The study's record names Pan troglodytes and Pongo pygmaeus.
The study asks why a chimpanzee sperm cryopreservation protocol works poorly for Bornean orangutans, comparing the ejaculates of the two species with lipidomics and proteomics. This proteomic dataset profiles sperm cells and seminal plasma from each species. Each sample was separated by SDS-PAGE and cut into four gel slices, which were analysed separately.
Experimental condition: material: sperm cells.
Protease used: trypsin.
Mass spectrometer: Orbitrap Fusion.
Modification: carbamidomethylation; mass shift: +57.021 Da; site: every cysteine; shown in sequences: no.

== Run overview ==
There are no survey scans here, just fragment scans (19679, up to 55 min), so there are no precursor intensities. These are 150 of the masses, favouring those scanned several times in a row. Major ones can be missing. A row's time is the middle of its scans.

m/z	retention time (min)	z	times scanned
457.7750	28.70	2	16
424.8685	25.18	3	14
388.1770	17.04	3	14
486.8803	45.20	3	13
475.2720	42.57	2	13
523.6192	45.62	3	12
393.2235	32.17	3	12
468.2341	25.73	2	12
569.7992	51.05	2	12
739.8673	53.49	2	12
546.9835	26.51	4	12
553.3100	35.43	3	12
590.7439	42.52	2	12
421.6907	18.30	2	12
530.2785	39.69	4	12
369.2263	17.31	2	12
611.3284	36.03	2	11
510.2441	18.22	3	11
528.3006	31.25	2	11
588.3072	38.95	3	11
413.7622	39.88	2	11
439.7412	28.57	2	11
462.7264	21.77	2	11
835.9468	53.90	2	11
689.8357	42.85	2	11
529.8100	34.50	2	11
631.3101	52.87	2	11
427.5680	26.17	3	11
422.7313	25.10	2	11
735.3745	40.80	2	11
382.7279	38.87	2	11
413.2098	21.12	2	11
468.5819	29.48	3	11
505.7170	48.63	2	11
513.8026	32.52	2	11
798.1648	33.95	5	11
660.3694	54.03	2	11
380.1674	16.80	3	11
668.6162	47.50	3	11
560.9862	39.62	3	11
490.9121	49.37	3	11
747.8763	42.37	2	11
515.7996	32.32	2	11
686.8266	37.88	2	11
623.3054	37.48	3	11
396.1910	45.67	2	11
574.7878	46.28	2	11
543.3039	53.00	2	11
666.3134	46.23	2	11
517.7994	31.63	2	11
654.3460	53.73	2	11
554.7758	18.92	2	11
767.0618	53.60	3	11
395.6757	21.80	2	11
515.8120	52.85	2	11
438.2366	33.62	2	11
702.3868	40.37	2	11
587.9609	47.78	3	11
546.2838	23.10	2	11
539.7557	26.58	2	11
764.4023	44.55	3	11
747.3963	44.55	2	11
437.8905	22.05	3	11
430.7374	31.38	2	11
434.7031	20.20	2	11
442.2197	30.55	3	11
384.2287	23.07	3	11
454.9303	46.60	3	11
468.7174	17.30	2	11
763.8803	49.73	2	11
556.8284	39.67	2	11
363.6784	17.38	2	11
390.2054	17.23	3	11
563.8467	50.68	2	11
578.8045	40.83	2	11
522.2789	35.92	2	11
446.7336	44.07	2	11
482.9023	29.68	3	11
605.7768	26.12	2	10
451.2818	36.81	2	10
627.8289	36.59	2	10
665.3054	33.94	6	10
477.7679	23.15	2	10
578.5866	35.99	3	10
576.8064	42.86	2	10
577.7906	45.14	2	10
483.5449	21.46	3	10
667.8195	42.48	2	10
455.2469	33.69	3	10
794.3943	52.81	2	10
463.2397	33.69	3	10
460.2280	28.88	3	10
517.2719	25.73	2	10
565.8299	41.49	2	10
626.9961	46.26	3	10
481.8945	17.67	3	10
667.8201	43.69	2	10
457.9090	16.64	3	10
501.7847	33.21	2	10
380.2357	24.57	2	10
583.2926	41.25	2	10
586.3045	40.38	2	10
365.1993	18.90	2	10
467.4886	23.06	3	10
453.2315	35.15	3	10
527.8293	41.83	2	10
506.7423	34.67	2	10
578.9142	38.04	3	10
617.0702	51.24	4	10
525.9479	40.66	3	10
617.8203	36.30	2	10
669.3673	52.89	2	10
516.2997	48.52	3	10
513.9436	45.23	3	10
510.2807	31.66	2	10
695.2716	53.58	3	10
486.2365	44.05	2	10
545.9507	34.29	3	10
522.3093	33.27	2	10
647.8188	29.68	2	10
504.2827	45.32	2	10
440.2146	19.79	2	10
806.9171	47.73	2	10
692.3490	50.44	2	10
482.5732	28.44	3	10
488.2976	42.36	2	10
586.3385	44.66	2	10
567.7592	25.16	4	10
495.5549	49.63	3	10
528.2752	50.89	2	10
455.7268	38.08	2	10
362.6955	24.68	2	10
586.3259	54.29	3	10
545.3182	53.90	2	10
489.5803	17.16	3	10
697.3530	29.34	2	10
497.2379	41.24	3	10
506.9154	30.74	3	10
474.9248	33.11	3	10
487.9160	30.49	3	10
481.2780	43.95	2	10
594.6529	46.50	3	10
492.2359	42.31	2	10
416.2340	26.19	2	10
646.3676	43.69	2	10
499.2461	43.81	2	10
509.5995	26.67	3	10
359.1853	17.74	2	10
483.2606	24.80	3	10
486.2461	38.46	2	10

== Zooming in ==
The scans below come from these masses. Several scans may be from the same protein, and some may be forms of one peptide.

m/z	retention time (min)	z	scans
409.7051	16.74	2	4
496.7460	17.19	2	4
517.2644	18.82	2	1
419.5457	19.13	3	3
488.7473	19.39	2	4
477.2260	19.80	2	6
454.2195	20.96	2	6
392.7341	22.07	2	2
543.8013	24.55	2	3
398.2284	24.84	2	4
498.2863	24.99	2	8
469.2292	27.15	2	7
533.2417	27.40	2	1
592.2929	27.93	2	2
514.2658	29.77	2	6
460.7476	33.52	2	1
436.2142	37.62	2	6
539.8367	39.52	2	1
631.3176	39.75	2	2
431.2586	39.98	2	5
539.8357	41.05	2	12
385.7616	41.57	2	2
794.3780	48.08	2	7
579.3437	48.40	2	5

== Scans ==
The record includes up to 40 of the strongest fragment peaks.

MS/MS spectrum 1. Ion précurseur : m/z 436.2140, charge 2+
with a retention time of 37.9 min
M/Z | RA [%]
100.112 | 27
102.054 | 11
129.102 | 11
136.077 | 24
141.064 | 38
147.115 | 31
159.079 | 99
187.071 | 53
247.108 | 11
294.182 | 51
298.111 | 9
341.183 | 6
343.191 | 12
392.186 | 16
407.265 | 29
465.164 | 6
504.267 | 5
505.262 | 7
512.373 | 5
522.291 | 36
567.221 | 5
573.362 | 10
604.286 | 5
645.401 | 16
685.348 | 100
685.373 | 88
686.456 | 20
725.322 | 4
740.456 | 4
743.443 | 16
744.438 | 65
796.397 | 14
Possible sequences:
1) GEYDIFK 0.98
Protein: FAM71B isoform 1 (CK820_G0010183, A0A2J8NK84, Pan troglodytes)
Labelled peaks: 147.115 y1 | 294.182 y2 | 407.265 y3 | 522.291 y4 | 685.348 y5 | 187.071 b2 | 465.164 b4 | 725.322 b6 | 129.102 y1-H2O | 505.262 y4-NH3 | 796.397 y6-H2O | 159.079 a2 | 102.054 Imm-E | 136.077 Imm-Y

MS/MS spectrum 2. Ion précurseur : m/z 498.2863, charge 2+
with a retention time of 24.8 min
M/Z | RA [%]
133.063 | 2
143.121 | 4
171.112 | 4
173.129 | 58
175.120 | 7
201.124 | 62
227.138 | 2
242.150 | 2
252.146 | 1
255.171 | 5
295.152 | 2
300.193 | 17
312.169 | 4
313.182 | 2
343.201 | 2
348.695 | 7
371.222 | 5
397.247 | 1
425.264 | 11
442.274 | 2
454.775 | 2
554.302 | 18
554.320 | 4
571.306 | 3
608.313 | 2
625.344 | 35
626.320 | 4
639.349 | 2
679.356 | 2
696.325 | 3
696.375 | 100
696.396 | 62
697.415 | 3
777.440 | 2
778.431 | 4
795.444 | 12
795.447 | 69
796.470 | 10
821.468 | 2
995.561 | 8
Possible sequences:
1) SLVAAELHR 0.99
Protein: FAM71B isoform 1 (CK820_G0010183, A0A2J8NK84, Pan troglodytes)
Labelled peaks: 175.120 y1 | 425.264 y3 | 554.302 y4 | 625.344 y5 | 696.375 y6 | 348.695 y6(2+) | 795.447 y7 | 454.775 y8(2+) | 201.124 b2 | 300.193 b3 | 371.222 b4 | 442.274 b5 | 571.306 b6 | 821.468 b8 | 295.152 y2-NH3 | 608.313 y5-NH3 | 679.356 y6-NH3 | 777.440 y7-H2O | 778.431 y7-NH3 | 173.129 a2 | 995.561 p | 171.112 internal VA | 242.150 internal VAA

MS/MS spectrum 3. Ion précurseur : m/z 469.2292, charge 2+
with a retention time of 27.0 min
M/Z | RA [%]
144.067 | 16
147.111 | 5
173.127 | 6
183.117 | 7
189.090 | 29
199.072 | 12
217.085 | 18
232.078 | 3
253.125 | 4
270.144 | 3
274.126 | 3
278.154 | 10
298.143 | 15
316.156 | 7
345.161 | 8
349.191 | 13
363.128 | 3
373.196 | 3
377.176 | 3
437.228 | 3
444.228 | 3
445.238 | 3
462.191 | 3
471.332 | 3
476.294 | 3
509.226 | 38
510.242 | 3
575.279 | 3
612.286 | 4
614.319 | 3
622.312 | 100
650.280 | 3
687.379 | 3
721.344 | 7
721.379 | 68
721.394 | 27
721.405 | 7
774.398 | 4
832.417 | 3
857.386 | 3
Possible sequences:
1) DTVICAMK 0.99
Protein: Sperm acrosome membrane-associated protein 3 (SPACA3, B6VH76, Pan troglodytes)
Labelled peaks: 147.111 y1 | 278.154 y2 | 349.191 y3 | 509.226 y4 | 622.312 y5 | 721.379 y6 | 217.085 b2 | 316.156 b3 | 199.072 b2-H2O | 298.143 b3-H2O | 189.090 a2 | 232.078 internal CA | 274.126 internal IC | 345.161 internal ICA | 373.196 internal VIC | 444.228 internal VICA

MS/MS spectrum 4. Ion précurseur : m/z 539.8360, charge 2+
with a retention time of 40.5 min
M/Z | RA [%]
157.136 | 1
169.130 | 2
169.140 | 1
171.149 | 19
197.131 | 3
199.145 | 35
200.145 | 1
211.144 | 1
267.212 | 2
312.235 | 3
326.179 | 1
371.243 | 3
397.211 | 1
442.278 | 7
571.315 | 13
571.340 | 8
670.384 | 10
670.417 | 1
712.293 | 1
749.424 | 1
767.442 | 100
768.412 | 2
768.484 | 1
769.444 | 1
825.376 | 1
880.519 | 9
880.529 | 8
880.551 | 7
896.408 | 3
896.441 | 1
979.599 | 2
Possible sequences:
1) VVLPVEAPVR 0.99
Protein: Cytochrome c oxidase subunit 2 (MT-CO2, Q37605, Pongo pygmaeus)
Labelled peaks: 371.243 y3 | 442.278 y4 | 571.315 y5 | 670.384 y6 | 767.442 y7 | 880.529 y8 | 979.599 y9 | 199.145 b2 | 749.424 y7-H2O | 171.149 a2 | 197.131 internal PV | 211.144 internal LP | 397.211 internal PVEA

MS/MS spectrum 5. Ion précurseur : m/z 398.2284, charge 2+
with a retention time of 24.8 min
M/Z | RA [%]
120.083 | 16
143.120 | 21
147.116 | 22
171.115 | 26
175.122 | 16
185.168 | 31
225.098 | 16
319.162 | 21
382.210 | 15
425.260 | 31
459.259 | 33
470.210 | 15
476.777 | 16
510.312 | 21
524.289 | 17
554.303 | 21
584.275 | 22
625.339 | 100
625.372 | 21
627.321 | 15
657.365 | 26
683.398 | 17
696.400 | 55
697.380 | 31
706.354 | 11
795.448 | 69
Against scan 2, this peptide measures about 200.12 Da lighter. The peaks in common include scan 2's y1, y3, y4 and y5.
Possible sequences:
1) VAAELHR 0.95
Protein: FAM71B isoform 1 (CK820_G0010183, A0A2J8NK84, Pan troglodytes)
Labelled peaks: 175.122 y1 | 425.260 y3 | 554.303 y4 | 625.339 y5 | 171.115 b2 | 143.120 a2 | 795.448 p

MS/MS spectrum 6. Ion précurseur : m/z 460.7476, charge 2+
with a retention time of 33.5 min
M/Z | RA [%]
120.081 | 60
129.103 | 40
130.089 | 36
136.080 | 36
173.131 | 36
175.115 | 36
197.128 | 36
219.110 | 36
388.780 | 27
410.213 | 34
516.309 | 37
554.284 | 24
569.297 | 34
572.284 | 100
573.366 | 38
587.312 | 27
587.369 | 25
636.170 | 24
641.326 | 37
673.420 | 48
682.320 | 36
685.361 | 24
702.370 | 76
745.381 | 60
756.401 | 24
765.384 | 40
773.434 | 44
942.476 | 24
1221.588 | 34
Possible sequences: unassigned

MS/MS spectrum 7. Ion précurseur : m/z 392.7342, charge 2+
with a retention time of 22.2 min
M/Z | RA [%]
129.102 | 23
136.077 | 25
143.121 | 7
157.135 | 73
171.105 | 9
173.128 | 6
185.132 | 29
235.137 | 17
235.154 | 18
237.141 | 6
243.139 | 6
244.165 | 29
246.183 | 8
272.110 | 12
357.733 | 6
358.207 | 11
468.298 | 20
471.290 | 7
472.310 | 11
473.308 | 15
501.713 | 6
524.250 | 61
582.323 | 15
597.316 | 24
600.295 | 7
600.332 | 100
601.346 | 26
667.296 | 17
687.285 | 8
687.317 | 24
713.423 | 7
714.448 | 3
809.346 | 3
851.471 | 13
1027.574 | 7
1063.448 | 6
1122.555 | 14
Possible sequences:
1) AIELNPK 0.99
Protein: Regulator of microtubule dynamics protein 1 (RMDN1, H2R289, Pan troglodytes)
Labelled peaks: 244.165 y2 | 358.207 y3 | 471.290 y4 | 600.332 y5 | 713.423 y6 | 129.102 y1-H2O | 582.323 y5-H2O | 157.135 a2

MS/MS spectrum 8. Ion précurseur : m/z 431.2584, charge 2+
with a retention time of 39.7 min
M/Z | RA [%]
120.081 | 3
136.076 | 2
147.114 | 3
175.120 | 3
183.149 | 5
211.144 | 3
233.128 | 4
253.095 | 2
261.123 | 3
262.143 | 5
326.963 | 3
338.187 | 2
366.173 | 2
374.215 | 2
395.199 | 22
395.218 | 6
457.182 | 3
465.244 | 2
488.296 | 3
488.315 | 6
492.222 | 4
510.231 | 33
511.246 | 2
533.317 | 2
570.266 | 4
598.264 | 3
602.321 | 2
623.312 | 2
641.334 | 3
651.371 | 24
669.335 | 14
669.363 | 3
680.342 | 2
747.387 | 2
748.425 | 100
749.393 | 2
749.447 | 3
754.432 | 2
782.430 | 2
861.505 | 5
Possible sequences:
1) LPYLLDK 0.95
Protein: TEX50 isoform 1 (TEX50, A0A6D2WBQ5, Pan troglodytes)
Labelled peaks: 147.114 y1 | 262.143 y2 | 488.315 y4 | 651.371 y5 | 748.425 y6 | 211.144 b2 | 374.215 b3 | 183.149 a2 | 233.128 internal PY-CO | 261.123 internal PY | 602.321 internal PYLLD | 136.076 Imm-Y

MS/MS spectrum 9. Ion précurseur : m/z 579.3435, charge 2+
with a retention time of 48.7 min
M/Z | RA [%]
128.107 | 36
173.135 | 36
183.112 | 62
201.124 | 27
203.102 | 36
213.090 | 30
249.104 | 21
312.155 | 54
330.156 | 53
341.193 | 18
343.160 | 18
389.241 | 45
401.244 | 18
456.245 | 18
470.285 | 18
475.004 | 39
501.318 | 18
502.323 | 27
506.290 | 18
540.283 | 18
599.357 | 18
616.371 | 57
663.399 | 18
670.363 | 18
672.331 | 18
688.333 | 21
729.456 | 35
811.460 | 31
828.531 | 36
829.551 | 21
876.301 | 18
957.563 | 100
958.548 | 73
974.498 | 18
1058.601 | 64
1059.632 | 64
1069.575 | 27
Possible sequences:
1) VTEVLNILEK 0.99
Protein: LYPD4 isoform 2 (CK820_G0030538, A0A2J8QGG0, Pan troglodytes)
Labelled peaks: 389.241 y3 | 502.323 y4 | 616.371 y5 | 729.456 y6 | 828.531 y7 | 957.563 y8 | 1058.601 y9 | 201.124 b2 | 470.285 y8-H2O(2+) | 183.112 b2-H2O | 312.155 b3-H2O | 456.245 internal EVLN

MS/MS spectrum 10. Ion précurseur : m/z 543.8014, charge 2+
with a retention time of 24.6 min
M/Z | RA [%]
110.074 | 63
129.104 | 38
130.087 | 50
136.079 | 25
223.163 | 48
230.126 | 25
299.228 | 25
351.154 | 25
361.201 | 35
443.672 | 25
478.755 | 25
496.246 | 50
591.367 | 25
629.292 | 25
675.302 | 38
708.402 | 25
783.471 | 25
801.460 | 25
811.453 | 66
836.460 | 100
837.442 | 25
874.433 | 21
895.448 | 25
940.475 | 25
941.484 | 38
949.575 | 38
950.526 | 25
Possible sequences:
1) HLQVIGYEK 0.99
Protein: Peptidase S1 domain-containing protein (A0A2I3TAJ1, Pan troglodytes)
Labelled peaks: 496.246 y4 | 708.402 y6 | 836.460 y7 | 591.367 b5 | 811.453 b7 | 129.104 y1-H2O | 130.087 y1-NH3 | 361.201 b3-H2O | 110.074 Imm-H | 136.079 Imm-Y

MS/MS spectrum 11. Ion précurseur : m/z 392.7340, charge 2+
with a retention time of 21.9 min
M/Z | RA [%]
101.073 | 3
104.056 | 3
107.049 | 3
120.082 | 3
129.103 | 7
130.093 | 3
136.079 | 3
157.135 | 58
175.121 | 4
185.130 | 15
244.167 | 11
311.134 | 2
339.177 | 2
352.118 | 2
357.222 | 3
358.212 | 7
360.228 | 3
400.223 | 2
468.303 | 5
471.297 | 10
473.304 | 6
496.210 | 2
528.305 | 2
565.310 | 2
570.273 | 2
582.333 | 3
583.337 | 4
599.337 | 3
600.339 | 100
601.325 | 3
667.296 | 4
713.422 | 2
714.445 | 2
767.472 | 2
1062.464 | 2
Same precursor as scan 7 and at about the same time. Shared peaks include scan 7's y2, y3, y4, y5 and y6.
Possible sequences:
1) AIELNPK 0.99
Protein: Regulator of microtubule dynamics protein 1 (RMDN1, H2R289, Pan troglodytes)
Labelled peaks: 244.167 y2 | 358.212 y3 | 471.297 y4 | 600.339 y5 | 713.422 y6 | 357.222 y6(2+) | 185.130 b2 | 129.103 y1-H2O | 582.333 y5-H2O | 157.135 a2

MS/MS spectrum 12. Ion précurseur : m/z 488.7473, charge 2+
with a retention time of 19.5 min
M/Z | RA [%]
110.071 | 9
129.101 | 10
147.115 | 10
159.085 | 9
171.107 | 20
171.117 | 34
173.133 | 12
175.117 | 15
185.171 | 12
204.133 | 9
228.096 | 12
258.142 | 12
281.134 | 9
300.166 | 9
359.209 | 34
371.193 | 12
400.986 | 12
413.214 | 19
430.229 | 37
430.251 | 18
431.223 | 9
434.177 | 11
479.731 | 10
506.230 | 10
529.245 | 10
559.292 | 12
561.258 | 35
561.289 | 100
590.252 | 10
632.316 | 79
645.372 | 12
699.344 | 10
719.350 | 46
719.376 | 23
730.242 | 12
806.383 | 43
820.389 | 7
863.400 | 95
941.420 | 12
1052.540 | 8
Possible sequences:
1) LGSSAMAPSR 0.99
Protein: Triosephosphate isomerase (TPI1, A0A6D2X563, Pan troglodytes)
Labelled peaks: 175.117 y1 | 359.209 y3 | 561.289 y5 | 632.316 y6 | 719.350 y7 | 806.383 y8 | 863.400 y9 | 258.142 b3 | 413.214 y4-NH3 | 529.245 b6-H2O

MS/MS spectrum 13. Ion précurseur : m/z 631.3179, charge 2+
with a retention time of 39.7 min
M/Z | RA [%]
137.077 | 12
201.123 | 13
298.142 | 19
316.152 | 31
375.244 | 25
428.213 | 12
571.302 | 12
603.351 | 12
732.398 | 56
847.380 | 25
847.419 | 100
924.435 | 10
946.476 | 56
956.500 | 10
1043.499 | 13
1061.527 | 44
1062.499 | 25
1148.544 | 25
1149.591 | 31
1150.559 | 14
Possible sequences:
1) LSDVDELDLSR 0.99
Protein: Leucine-rich repeat-containing protein 18 (LRRC18, A0A6D2X1Q0, Pan troglodytes)
Labelled peaks: 603.351 y5 | 732.398 y6 | 847.419 y7 | 946.476 y8 | 1061.527 y9 | 1148.544 y10 | 201.123 b2 | 316.152 b3 | 1043.499 y9-H2O | 298.142 b3-H2O

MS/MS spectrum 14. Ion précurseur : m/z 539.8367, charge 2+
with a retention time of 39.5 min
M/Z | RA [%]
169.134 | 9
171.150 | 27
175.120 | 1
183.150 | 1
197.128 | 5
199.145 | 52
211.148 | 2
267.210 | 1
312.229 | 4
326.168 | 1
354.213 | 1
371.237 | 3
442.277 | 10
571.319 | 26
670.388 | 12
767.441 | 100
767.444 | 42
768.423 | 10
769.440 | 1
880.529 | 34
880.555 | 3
Same precursor as scan 4. Shared peaks include that scan's b2, y3, y4, y5, y6, y7 and y8.
Possible sequences:
1) VVLPVEAPVR 0.99
Protein: Cytochrome c oxidase subunit 2 (MT-CO2, Q37605, Pongo pygmaeus)
Labelled peaks: 175.120 y1 | 371.237 y3 | 442.277 y4 | 571.319 y5 | 670.388 y6 | 767.441 y7 | 880.529 y8 | 199.145 b2 | 312.229 b3 | 354.213 y3-NH3 | 171.150 a2 | 169.134 internal PV-CO | 197.128 internal PV

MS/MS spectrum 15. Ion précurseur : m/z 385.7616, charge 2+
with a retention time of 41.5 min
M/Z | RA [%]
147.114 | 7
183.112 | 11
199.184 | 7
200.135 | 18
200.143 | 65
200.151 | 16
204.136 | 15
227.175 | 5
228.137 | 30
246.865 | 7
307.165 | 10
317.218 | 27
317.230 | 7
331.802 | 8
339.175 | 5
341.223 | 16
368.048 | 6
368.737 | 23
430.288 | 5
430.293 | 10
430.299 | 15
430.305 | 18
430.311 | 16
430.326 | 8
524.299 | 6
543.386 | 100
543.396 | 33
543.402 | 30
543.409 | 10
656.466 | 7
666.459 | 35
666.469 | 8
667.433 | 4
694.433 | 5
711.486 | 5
Possible sequences:
1) VQLLLGK 0.30
2) NLLILGK 0.20
3) NLLLLGK 0.20
4) anything else 0.30
Labelled peaks (first sequence): 147.114 y1 | 204.136 y2 | 317.218 y3 | 430.305 y4 | 543.386 y5 | 228.137 b2 | 341.223 b3 | 200.143 a2 | 199.184 internal LL-CO | 227.175 internal LL

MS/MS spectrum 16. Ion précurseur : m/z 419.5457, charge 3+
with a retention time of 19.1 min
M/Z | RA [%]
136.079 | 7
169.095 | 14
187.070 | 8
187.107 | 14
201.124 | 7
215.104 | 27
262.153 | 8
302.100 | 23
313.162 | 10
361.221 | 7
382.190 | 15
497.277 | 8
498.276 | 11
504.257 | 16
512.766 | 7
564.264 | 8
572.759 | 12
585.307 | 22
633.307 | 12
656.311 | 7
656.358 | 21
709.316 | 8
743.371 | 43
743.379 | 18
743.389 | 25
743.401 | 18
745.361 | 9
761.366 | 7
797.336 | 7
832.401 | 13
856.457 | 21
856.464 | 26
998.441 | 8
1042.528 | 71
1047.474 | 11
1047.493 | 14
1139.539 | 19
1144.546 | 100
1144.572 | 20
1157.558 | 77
Possible sequences:
1) VDGEISASHVSR 0.99
Protein: ROPN1B isoform 1 (ROPN1B, A0A6D2YC14, Pan troglodytes)
Labelled peaks: 262.153 y2 | 361.221 y3 | 498.276 y4 | 585.307 y5 | 656.358 y6 | 743.379 y7 | 856.464 y8 | 1042.528 y10 | 1157.558 y11 | 215.104 b2 | 512.766 y10-H2O(2+) | 1139.539 y11-H2O | 187.107 a2 | 187.070 internal GE | 201.124 internal IS | 302.100 internal DGE
Probable second peptide in the scan: IPSQAQEYGHK/3 at m/z 419.88, with 504.257 y4 | 832.401 y7 | 1047.493 y9 | 1144.546 y10

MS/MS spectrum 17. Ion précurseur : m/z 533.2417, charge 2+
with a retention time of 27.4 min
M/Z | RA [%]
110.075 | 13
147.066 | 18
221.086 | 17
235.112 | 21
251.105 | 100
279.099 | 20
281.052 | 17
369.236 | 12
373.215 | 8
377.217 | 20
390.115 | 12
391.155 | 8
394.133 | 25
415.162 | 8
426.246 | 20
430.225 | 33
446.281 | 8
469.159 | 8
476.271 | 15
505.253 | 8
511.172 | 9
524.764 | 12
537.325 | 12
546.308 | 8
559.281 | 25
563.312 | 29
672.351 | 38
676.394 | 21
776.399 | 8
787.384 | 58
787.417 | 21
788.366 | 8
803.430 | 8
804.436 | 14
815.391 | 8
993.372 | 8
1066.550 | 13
Possible sequences:
1) DYDIEGPEK 0.99
Protein: Cilia and flagella associated protein 95 (CFAP95, H2R6N3, Pan troglodytes)
Labelled peaks: 373.215 y3 | 430.225 y4 | 559.281 y5 | 672.351 y6 | 787.384 y7 | 279.099 b2 | 251.105 a2

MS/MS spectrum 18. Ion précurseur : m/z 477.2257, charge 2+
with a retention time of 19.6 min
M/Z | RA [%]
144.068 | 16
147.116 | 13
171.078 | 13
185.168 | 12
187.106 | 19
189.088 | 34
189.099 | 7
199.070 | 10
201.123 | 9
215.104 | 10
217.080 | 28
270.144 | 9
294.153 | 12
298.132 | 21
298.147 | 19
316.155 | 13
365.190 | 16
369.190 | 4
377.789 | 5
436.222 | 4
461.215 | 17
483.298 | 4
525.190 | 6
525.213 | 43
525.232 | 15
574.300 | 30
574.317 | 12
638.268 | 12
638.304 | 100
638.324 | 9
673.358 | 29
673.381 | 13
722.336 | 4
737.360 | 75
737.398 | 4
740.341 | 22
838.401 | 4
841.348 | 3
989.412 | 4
Against scan 3, this peptide measures about 15.99 Da heavier. The peaks in common include scan 3's b2, b3 and y1. Moved by the same mass: scan 3's y2 to 294.153, y3 to 365.190, y4 to 525.213, y5 to 638.304, y6 to 737.360.
Possible sequences:
1) DTVICAM(ox)K 0.99
Protein: Sperm acrosome membrane-associated protein 3 (SPACA3, B6VH76, Pan troglodytes)
Labelled peaks: 147.116 y1 | 294.153 y2 | 365.190 y3 | 525.213 y4 | 638.304 y5 | 737.360 y6 | 369.190 y6(2+) | 838.401 y7 | 217.080 b2 | 316.155 b3 | 199.070 b2-H2O | 298.147 b3-H2O | 189.088 a2 | 201.123 internal TV

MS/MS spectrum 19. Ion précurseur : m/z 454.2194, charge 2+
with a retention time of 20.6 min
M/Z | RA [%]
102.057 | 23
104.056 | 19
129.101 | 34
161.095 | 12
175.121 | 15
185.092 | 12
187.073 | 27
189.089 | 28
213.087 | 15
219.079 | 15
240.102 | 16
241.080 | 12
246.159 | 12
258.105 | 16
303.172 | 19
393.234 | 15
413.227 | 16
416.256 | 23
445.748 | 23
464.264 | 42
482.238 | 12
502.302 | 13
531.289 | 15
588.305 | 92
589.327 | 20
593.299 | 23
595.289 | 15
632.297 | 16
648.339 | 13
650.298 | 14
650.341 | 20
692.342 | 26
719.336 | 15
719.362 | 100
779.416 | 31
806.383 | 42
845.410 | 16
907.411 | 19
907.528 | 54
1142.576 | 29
Possible sequences:
1) TSMGDLQR 0.99
Protein: FAM71B isoform 1 (CK820_G0010183, A0A2J8NK84, Pan troglodytes)
Labelled peaks: 175.121 y1 | 303.172 y2 | 416.256 y3 | 531.289 y4 | 588.305 y5 | 719.362 y6 | 806.383 y7 | 189.089 b2 | 161.095 a2

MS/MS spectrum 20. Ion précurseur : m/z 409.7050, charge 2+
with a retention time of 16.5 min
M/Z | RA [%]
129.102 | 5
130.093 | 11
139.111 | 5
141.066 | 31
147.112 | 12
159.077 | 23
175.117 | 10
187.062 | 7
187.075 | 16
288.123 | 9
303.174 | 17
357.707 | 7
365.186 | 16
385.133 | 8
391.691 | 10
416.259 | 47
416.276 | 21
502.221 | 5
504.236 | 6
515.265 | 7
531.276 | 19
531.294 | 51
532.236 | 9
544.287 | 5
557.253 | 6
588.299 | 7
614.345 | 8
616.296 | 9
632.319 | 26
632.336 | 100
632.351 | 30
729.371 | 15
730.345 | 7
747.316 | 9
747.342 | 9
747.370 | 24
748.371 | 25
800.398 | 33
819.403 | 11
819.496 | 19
Possible sequences:
1) ADTDLQR 0.99
Protein: Triosephosphate isomerase (TPI1, A0A6D2X563, Pan troglodytes)
Labelled peaks: 175.117 y1 | 303.174 y2 | 416.259 y3 | 531.294 y4 | 632.336 y5 | 747.370 y6 | 187.075 b2 | 288.123 b3 | 730.345 y6-NH3 | 365.186 y6-H2O(2+) | 385.133 b4-H2O | 159.077 a2

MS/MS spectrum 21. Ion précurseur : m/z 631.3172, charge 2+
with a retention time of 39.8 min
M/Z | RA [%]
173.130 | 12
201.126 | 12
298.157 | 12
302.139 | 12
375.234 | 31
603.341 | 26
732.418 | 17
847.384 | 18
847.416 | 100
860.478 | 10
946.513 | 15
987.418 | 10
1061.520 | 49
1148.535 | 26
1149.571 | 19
The same precursor as scan 13 and at about the same time. The peaks in common include that scan's b2, y5, y7, y9 and y10.
Possible sequences:
1) LSDVDELDLSR 0.99
Protein: Leucine-rich repeat-containing protein 18 (LRRC18, A0A6D2X1Q0, Pan troglodytes)
Labelled peaks: 375.234 y3 | 603.341 y5 | 847.416 y7 | 1061.520 y9 | 1148.535 y10 | 201.126 b2 | 173.130 a2

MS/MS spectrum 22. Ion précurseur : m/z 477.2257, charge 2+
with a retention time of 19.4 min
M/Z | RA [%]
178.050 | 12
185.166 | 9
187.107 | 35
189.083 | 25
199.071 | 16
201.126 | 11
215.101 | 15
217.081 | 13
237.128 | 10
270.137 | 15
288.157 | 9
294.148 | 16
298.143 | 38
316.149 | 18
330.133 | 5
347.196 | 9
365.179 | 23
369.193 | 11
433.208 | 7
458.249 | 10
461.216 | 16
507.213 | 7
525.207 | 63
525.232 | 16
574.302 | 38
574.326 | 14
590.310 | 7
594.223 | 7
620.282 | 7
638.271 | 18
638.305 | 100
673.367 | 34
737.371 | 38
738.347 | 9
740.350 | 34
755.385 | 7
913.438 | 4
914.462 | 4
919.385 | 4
The same precursor as scan 18 and at about the same time. Recurring here: scan 18's b2, b3, y2, y4, y5, y6 and y6(2+).
Possible sequences:
1) DTVICAM(ox)K 0.99
Protein: Sperm acrosome membrane-associated protein 3 (SPACA3, B6VH76, Pan troglodytes)
Labelled peaks: 294.148 y2 | 365.179 y3 | 525.207 y4 | 638.305 y5 | 737.371 y6 | 369.193 y6(2+) | 217.081 b2 | 316.149 b3 | 461.216 y4-CH4SO | 574.302 y5-CH4SO | 673.367 y6-CH4SO | 199.071 b2-H2O | 298.143 b3-H2O | 189.083 a2 | 288.157 a3

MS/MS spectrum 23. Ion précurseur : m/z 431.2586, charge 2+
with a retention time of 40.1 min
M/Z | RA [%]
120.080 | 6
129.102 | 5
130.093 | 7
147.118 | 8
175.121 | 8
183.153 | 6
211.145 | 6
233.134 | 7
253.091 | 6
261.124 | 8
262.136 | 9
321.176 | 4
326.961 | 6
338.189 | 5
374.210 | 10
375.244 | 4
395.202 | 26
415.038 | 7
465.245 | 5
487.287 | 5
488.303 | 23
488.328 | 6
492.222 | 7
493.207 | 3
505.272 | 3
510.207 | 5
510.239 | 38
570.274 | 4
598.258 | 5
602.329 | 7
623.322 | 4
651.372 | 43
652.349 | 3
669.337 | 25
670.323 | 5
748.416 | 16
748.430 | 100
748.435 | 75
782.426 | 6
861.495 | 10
The same precursor as scan 8 and at about the same time. Recurring here: that scan's b2, b3, y2, y4, y5 and y6.
Possible sequences:
1) LPYLLDK 0.95
Protein: TEX50 isoform 1 (TEX50, A0A6D2WBQ5, Pan troglodytes)
Labelled peaks: 262.136 y2 | 488.303 y4 | 651.372 y5 | 748.430 y6 | 211.145 b2 | 374.210 b3 | 487.287 b4 | 129.102 y1-H2O | 183.153 a2

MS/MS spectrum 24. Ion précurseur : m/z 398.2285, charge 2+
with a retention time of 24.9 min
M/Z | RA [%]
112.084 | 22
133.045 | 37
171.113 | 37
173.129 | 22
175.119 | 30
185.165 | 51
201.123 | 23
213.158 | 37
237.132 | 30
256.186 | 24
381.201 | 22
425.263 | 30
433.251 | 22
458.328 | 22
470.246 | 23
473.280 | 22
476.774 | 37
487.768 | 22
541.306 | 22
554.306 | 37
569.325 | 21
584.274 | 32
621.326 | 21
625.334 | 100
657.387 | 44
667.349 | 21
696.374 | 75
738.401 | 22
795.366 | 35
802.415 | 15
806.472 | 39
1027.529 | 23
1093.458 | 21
The same precursor as scan 5 and at about the same time. Shared peaks include scan 5's b2, y1, y3, y4 and y5.
Possible sequences:
1) VAAELHR 0.98
Protein: FAM71B isoform 1 (CK820_G0010183, A0A2J8NK84, Pan troglodytes)
Labelled peaks: 175.119 y1 | 425.263 y3 | 554.306 y4 | 625.334 y5 | 696.374 y6 | 171.113 b2 | 621.326 b6

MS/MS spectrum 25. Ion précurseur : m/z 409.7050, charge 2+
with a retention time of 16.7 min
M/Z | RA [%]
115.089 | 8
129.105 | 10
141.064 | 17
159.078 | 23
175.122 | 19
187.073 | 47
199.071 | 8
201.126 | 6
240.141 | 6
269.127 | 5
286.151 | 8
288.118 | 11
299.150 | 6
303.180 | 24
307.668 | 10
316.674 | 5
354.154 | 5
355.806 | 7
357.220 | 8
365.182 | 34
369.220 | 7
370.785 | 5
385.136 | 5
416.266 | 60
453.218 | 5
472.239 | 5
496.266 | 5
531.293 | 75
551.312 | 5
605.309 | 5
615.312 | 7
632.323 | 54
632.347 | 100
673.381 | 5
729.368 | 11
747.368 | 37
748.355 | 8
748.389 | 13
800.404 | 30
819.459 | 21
Same precursor as scan 20 and at about the same time. The peaks in common include scan 20's b2, b3, y1, y2, y3, y4, y5 and y6.
Possible sequences:
1) ADTDLQR 0.99
Protein: Triosephosphate isomerase (TPI1, A0A6D2X563, Pan troglodytes)
Labelled peaks: 175.122 y1 | 303.180 y2 | 416.266 y3 | 531.293 y4 | 632.347 y5 | 316.674 y5(2+) | 747.368 y6 | 187.073 b2 | 288.118 b3 | 286.151 y2-NH3 | 615.312 y5-NH3 | 307.668 y5-H2O(2+) | 365.182 y6-H2O(2+) | 385.136 b4-H2O | 159.078 a2

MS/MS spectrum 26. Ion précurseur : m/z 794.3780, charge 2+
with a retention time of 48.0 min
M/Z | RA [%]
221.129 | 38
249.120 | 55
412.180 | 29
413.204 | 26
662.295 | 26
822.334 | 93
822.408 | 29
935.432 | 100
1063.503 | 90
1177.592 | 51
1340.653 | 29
Possible sequences:
1) TFYLQLCPSSDTR 0.90
Protein: FAM71B isoform 1 (CK820_G0010183, A0A2J8NK84, Pan troglodytes)
Labelled peaks: 662.295 y6 | 822.334 y7 | 935.432 y8 | 1063.503 y9 | 249.120 b2 | 412.180 b3 | 221.129 a2

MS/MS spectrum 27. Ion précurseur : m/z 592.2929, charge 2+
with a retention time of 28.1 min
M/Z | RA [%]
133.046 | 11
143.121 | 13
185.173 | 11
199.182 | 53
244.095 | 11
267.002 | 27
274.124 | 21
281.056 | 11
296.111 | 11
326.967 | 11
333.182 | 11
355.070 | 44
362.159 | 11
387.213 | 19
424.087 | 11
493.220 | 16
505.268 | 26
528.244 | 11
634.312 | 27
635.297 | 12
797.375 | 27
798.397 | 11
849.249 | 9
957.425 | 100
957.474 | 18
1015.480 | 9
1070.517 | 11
Possible sequences:
1) LLCYEATASR 0.99
Protein: LYPD4 isoform 2 (CK820_G0030538, A0A2J8QGG0, Pan troglodytes)
Labelled peaks: 333.182 y3 | 505.268 y5 | 634.312 y6 | 797.375 y7 | 957.425 y8 | 387.213 b3 | 199.182 a2

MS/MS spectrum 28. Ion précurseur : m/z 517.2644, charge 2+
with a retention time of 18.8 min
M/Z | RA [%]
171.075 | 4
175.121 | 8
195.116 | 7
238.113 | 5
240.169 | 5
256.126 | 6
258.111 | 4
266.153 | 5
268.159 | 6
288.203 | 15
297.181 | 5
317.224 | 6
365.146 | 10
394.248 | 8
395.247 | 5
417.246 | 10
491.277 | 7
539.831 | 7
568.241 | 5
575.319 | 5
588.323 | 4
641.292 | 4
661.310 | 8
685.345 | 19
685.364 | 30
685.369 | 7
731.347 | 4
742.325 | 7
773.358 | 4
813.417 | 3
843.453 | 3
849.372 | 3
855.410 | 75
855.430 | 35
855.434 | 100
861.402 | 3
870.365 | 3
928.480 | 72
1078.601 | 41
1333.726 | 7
Possible sequences: unidentified

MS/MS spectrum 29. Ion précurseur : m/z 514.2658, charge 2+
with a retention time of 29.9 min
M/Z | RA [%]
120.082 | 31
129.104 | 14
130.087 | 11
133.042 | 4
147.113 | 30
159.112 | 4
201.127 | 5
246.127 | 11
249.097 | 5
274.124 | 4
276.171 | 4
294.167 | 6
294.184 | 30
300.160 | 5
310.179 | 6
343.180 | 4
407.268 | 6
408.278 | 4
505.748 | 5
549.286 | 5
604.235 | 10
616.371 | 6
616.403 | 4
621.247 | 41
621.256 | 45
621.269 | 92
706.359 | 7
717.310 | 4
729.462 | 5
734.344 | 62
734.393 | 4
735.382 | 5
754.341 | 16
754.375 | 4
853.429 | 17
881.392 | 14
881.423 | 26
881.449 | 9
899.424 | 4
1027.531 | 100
Compared with scan 1, the neutral mass is about 156.10 Da heavier. Recurring here: scan 1's y1, y2 and y3. Shifted by that mass: that scan's b4 to 621.269 (b5 here), b6 to 881.423 (b7 here).
Possible sequences:
1) RGEYDIFK 0.98
Protein: FAM71B isoform 1 (CK820_G0010183, A0A2J8NK84, Pan troglodytes)
Labelled peaks: 147.113 y1 | 294.184 y2 | 407.268 y3 | 343.180 y5(2+) | 621.269 b5 | 734.344 b6 | 881.423 b7 | 129.104 y1-H2O | 130.087 y1-NH3 | 276.171 y2-H2O | 853.429 y7-H2O | 604.235 b5-NH3 | 717.310 b6-NH3 | 706.359 a6 | 505.748 p-NH3(2+) | 1027.531 p | 120.082 Imm-F

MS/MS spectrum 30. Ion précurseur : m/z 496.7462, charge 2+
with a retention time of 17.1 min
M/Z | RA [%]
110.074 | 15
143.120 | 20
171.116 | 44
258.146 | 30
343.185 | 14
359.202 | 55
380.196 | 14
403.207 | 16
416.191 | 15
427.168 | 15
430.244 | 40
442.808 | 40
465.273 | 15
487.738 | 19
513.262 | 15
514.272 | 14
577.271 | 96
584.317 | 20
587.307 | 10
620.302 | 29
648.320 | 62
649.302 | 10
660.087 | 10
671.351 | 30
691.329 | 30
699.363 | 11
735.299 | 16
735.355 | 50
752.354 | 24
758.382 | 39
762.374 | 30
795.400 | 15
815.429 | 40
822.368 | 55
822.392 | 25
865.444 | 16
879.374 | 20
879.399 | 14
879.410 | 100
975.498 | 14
Against scan 12, this peptide measures about 16.00 Da heavier. Recurring here: scan 12's b3 and y3. Shifted by that mass: scan 12's y6 to 648.320, y7 to 735.355, y8 to 822.368, y9 to 879.399.
Possible sequences:
1) LGSSAM(ox)APSR 0.99
Protein: Triosephosphate isomerase (TPI1, A0A6D2X563, Pan troglodytes)
Labelled peaks: 359.202 y3 | 430.244 y4 | 577.271 y5 | 648.320 y6 | 735.355 y7 | 822.368 y8 | 879.399 y9 | 171.116 b2 | 258.146 b3 | 584.317 y6-CH4SO | 671.351 y7-CH4SO | 758.382 y8-CH4SO | 143.120 a2 | 487.738 p-H2O(2+)

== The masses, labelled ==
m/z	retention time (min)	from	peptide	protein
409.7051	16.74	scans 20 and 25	ADTDLQR	TPI1
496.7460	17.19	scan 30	LGSSAM(ox)APSR	TPI1
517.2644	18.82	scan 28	unassigned	-
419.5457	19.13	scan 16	VDGEISASHVSR	ROPN1B
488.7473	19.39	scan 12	LGSSAMAPSR	TPI1
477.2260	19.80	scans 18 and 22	DTVICAM(ox)K	SPACA3
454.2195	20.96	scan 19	TSMGDLQR	FAM71B isoform 1 (A0A2J8NK84)
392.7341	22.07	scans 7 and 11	AIELNPK	RMDN1
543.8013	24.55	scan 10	HLQVIGYEK	Peptidase S1 domain-containing protein (A0A2I3TAJ1)
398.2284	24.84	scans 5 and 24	VAAELHR	FAM71B isoform 1 (A0A2J8NK84)
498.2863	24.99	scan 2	SLVAAELHR	FAM71B isoform 1 (A0A2J8NK84)
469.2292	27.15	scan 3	DTVICAMK	SPACA3
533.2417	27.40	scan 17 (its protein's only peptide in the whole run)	DYDIEGPEK	CFAP95 (rests on one peptide)
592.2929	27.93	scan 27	LLCYEATASR	LYPD4 isoform 2 (A0A2J8QGG0)
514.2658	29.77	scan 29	RGEYDIFK	FAM71B isoform 1 (A0A2J8NK84)
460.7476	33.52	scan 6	unassigned	-
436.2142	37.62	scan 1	GEYDIFK	FAM71B isoform 1 (A0A2J8NK84)
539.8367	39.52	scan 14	VVLPVEAPVR	MT-CO2
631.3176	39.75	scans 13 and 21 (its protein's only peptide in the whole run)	LSDVDELDLSR	LRRC18 (rests on one peptide)
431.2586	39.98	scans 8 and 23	LPYLLDK	TEX50
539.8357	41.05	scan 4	VVLPVEAPVR	MT-CO2
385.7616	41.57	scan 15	VQLLLGK (only a guess)	-
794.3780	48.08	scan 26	TFYLQLCPSSDTR	FAM71B isoform 1 (A0A2J8NK84)
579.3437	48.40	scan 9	VTEVLNILEK	LYPD4 isoform 2 (A0A2J8QGG0)

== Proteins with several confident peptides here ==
- Scans 1, 2, 5, 19, 24, 26 and 29: 6 peptides of FAM71B isoform 1 (CK820_G0010183, A0A2J8NK84, Pan troglodytes). These scans cover residues 23-30, 35-42, 149-161 and 200-208 of its 605 residues.
- Scans 9 and 27: 2 peptides of LYPD4 isoform 2 (CK820_G0030538, A0A2J8QGG0, Pan troglodytes). These scans cover residues 27-36 and 210-219 of its 246 residues.
- Scans 12, 20, 25 and 30: 2 peptides of Triosephosphate isomerase (TPI1, A0A6D2X563, Pan troglodytes). These scans cover residues 26-42 of its 286 residues.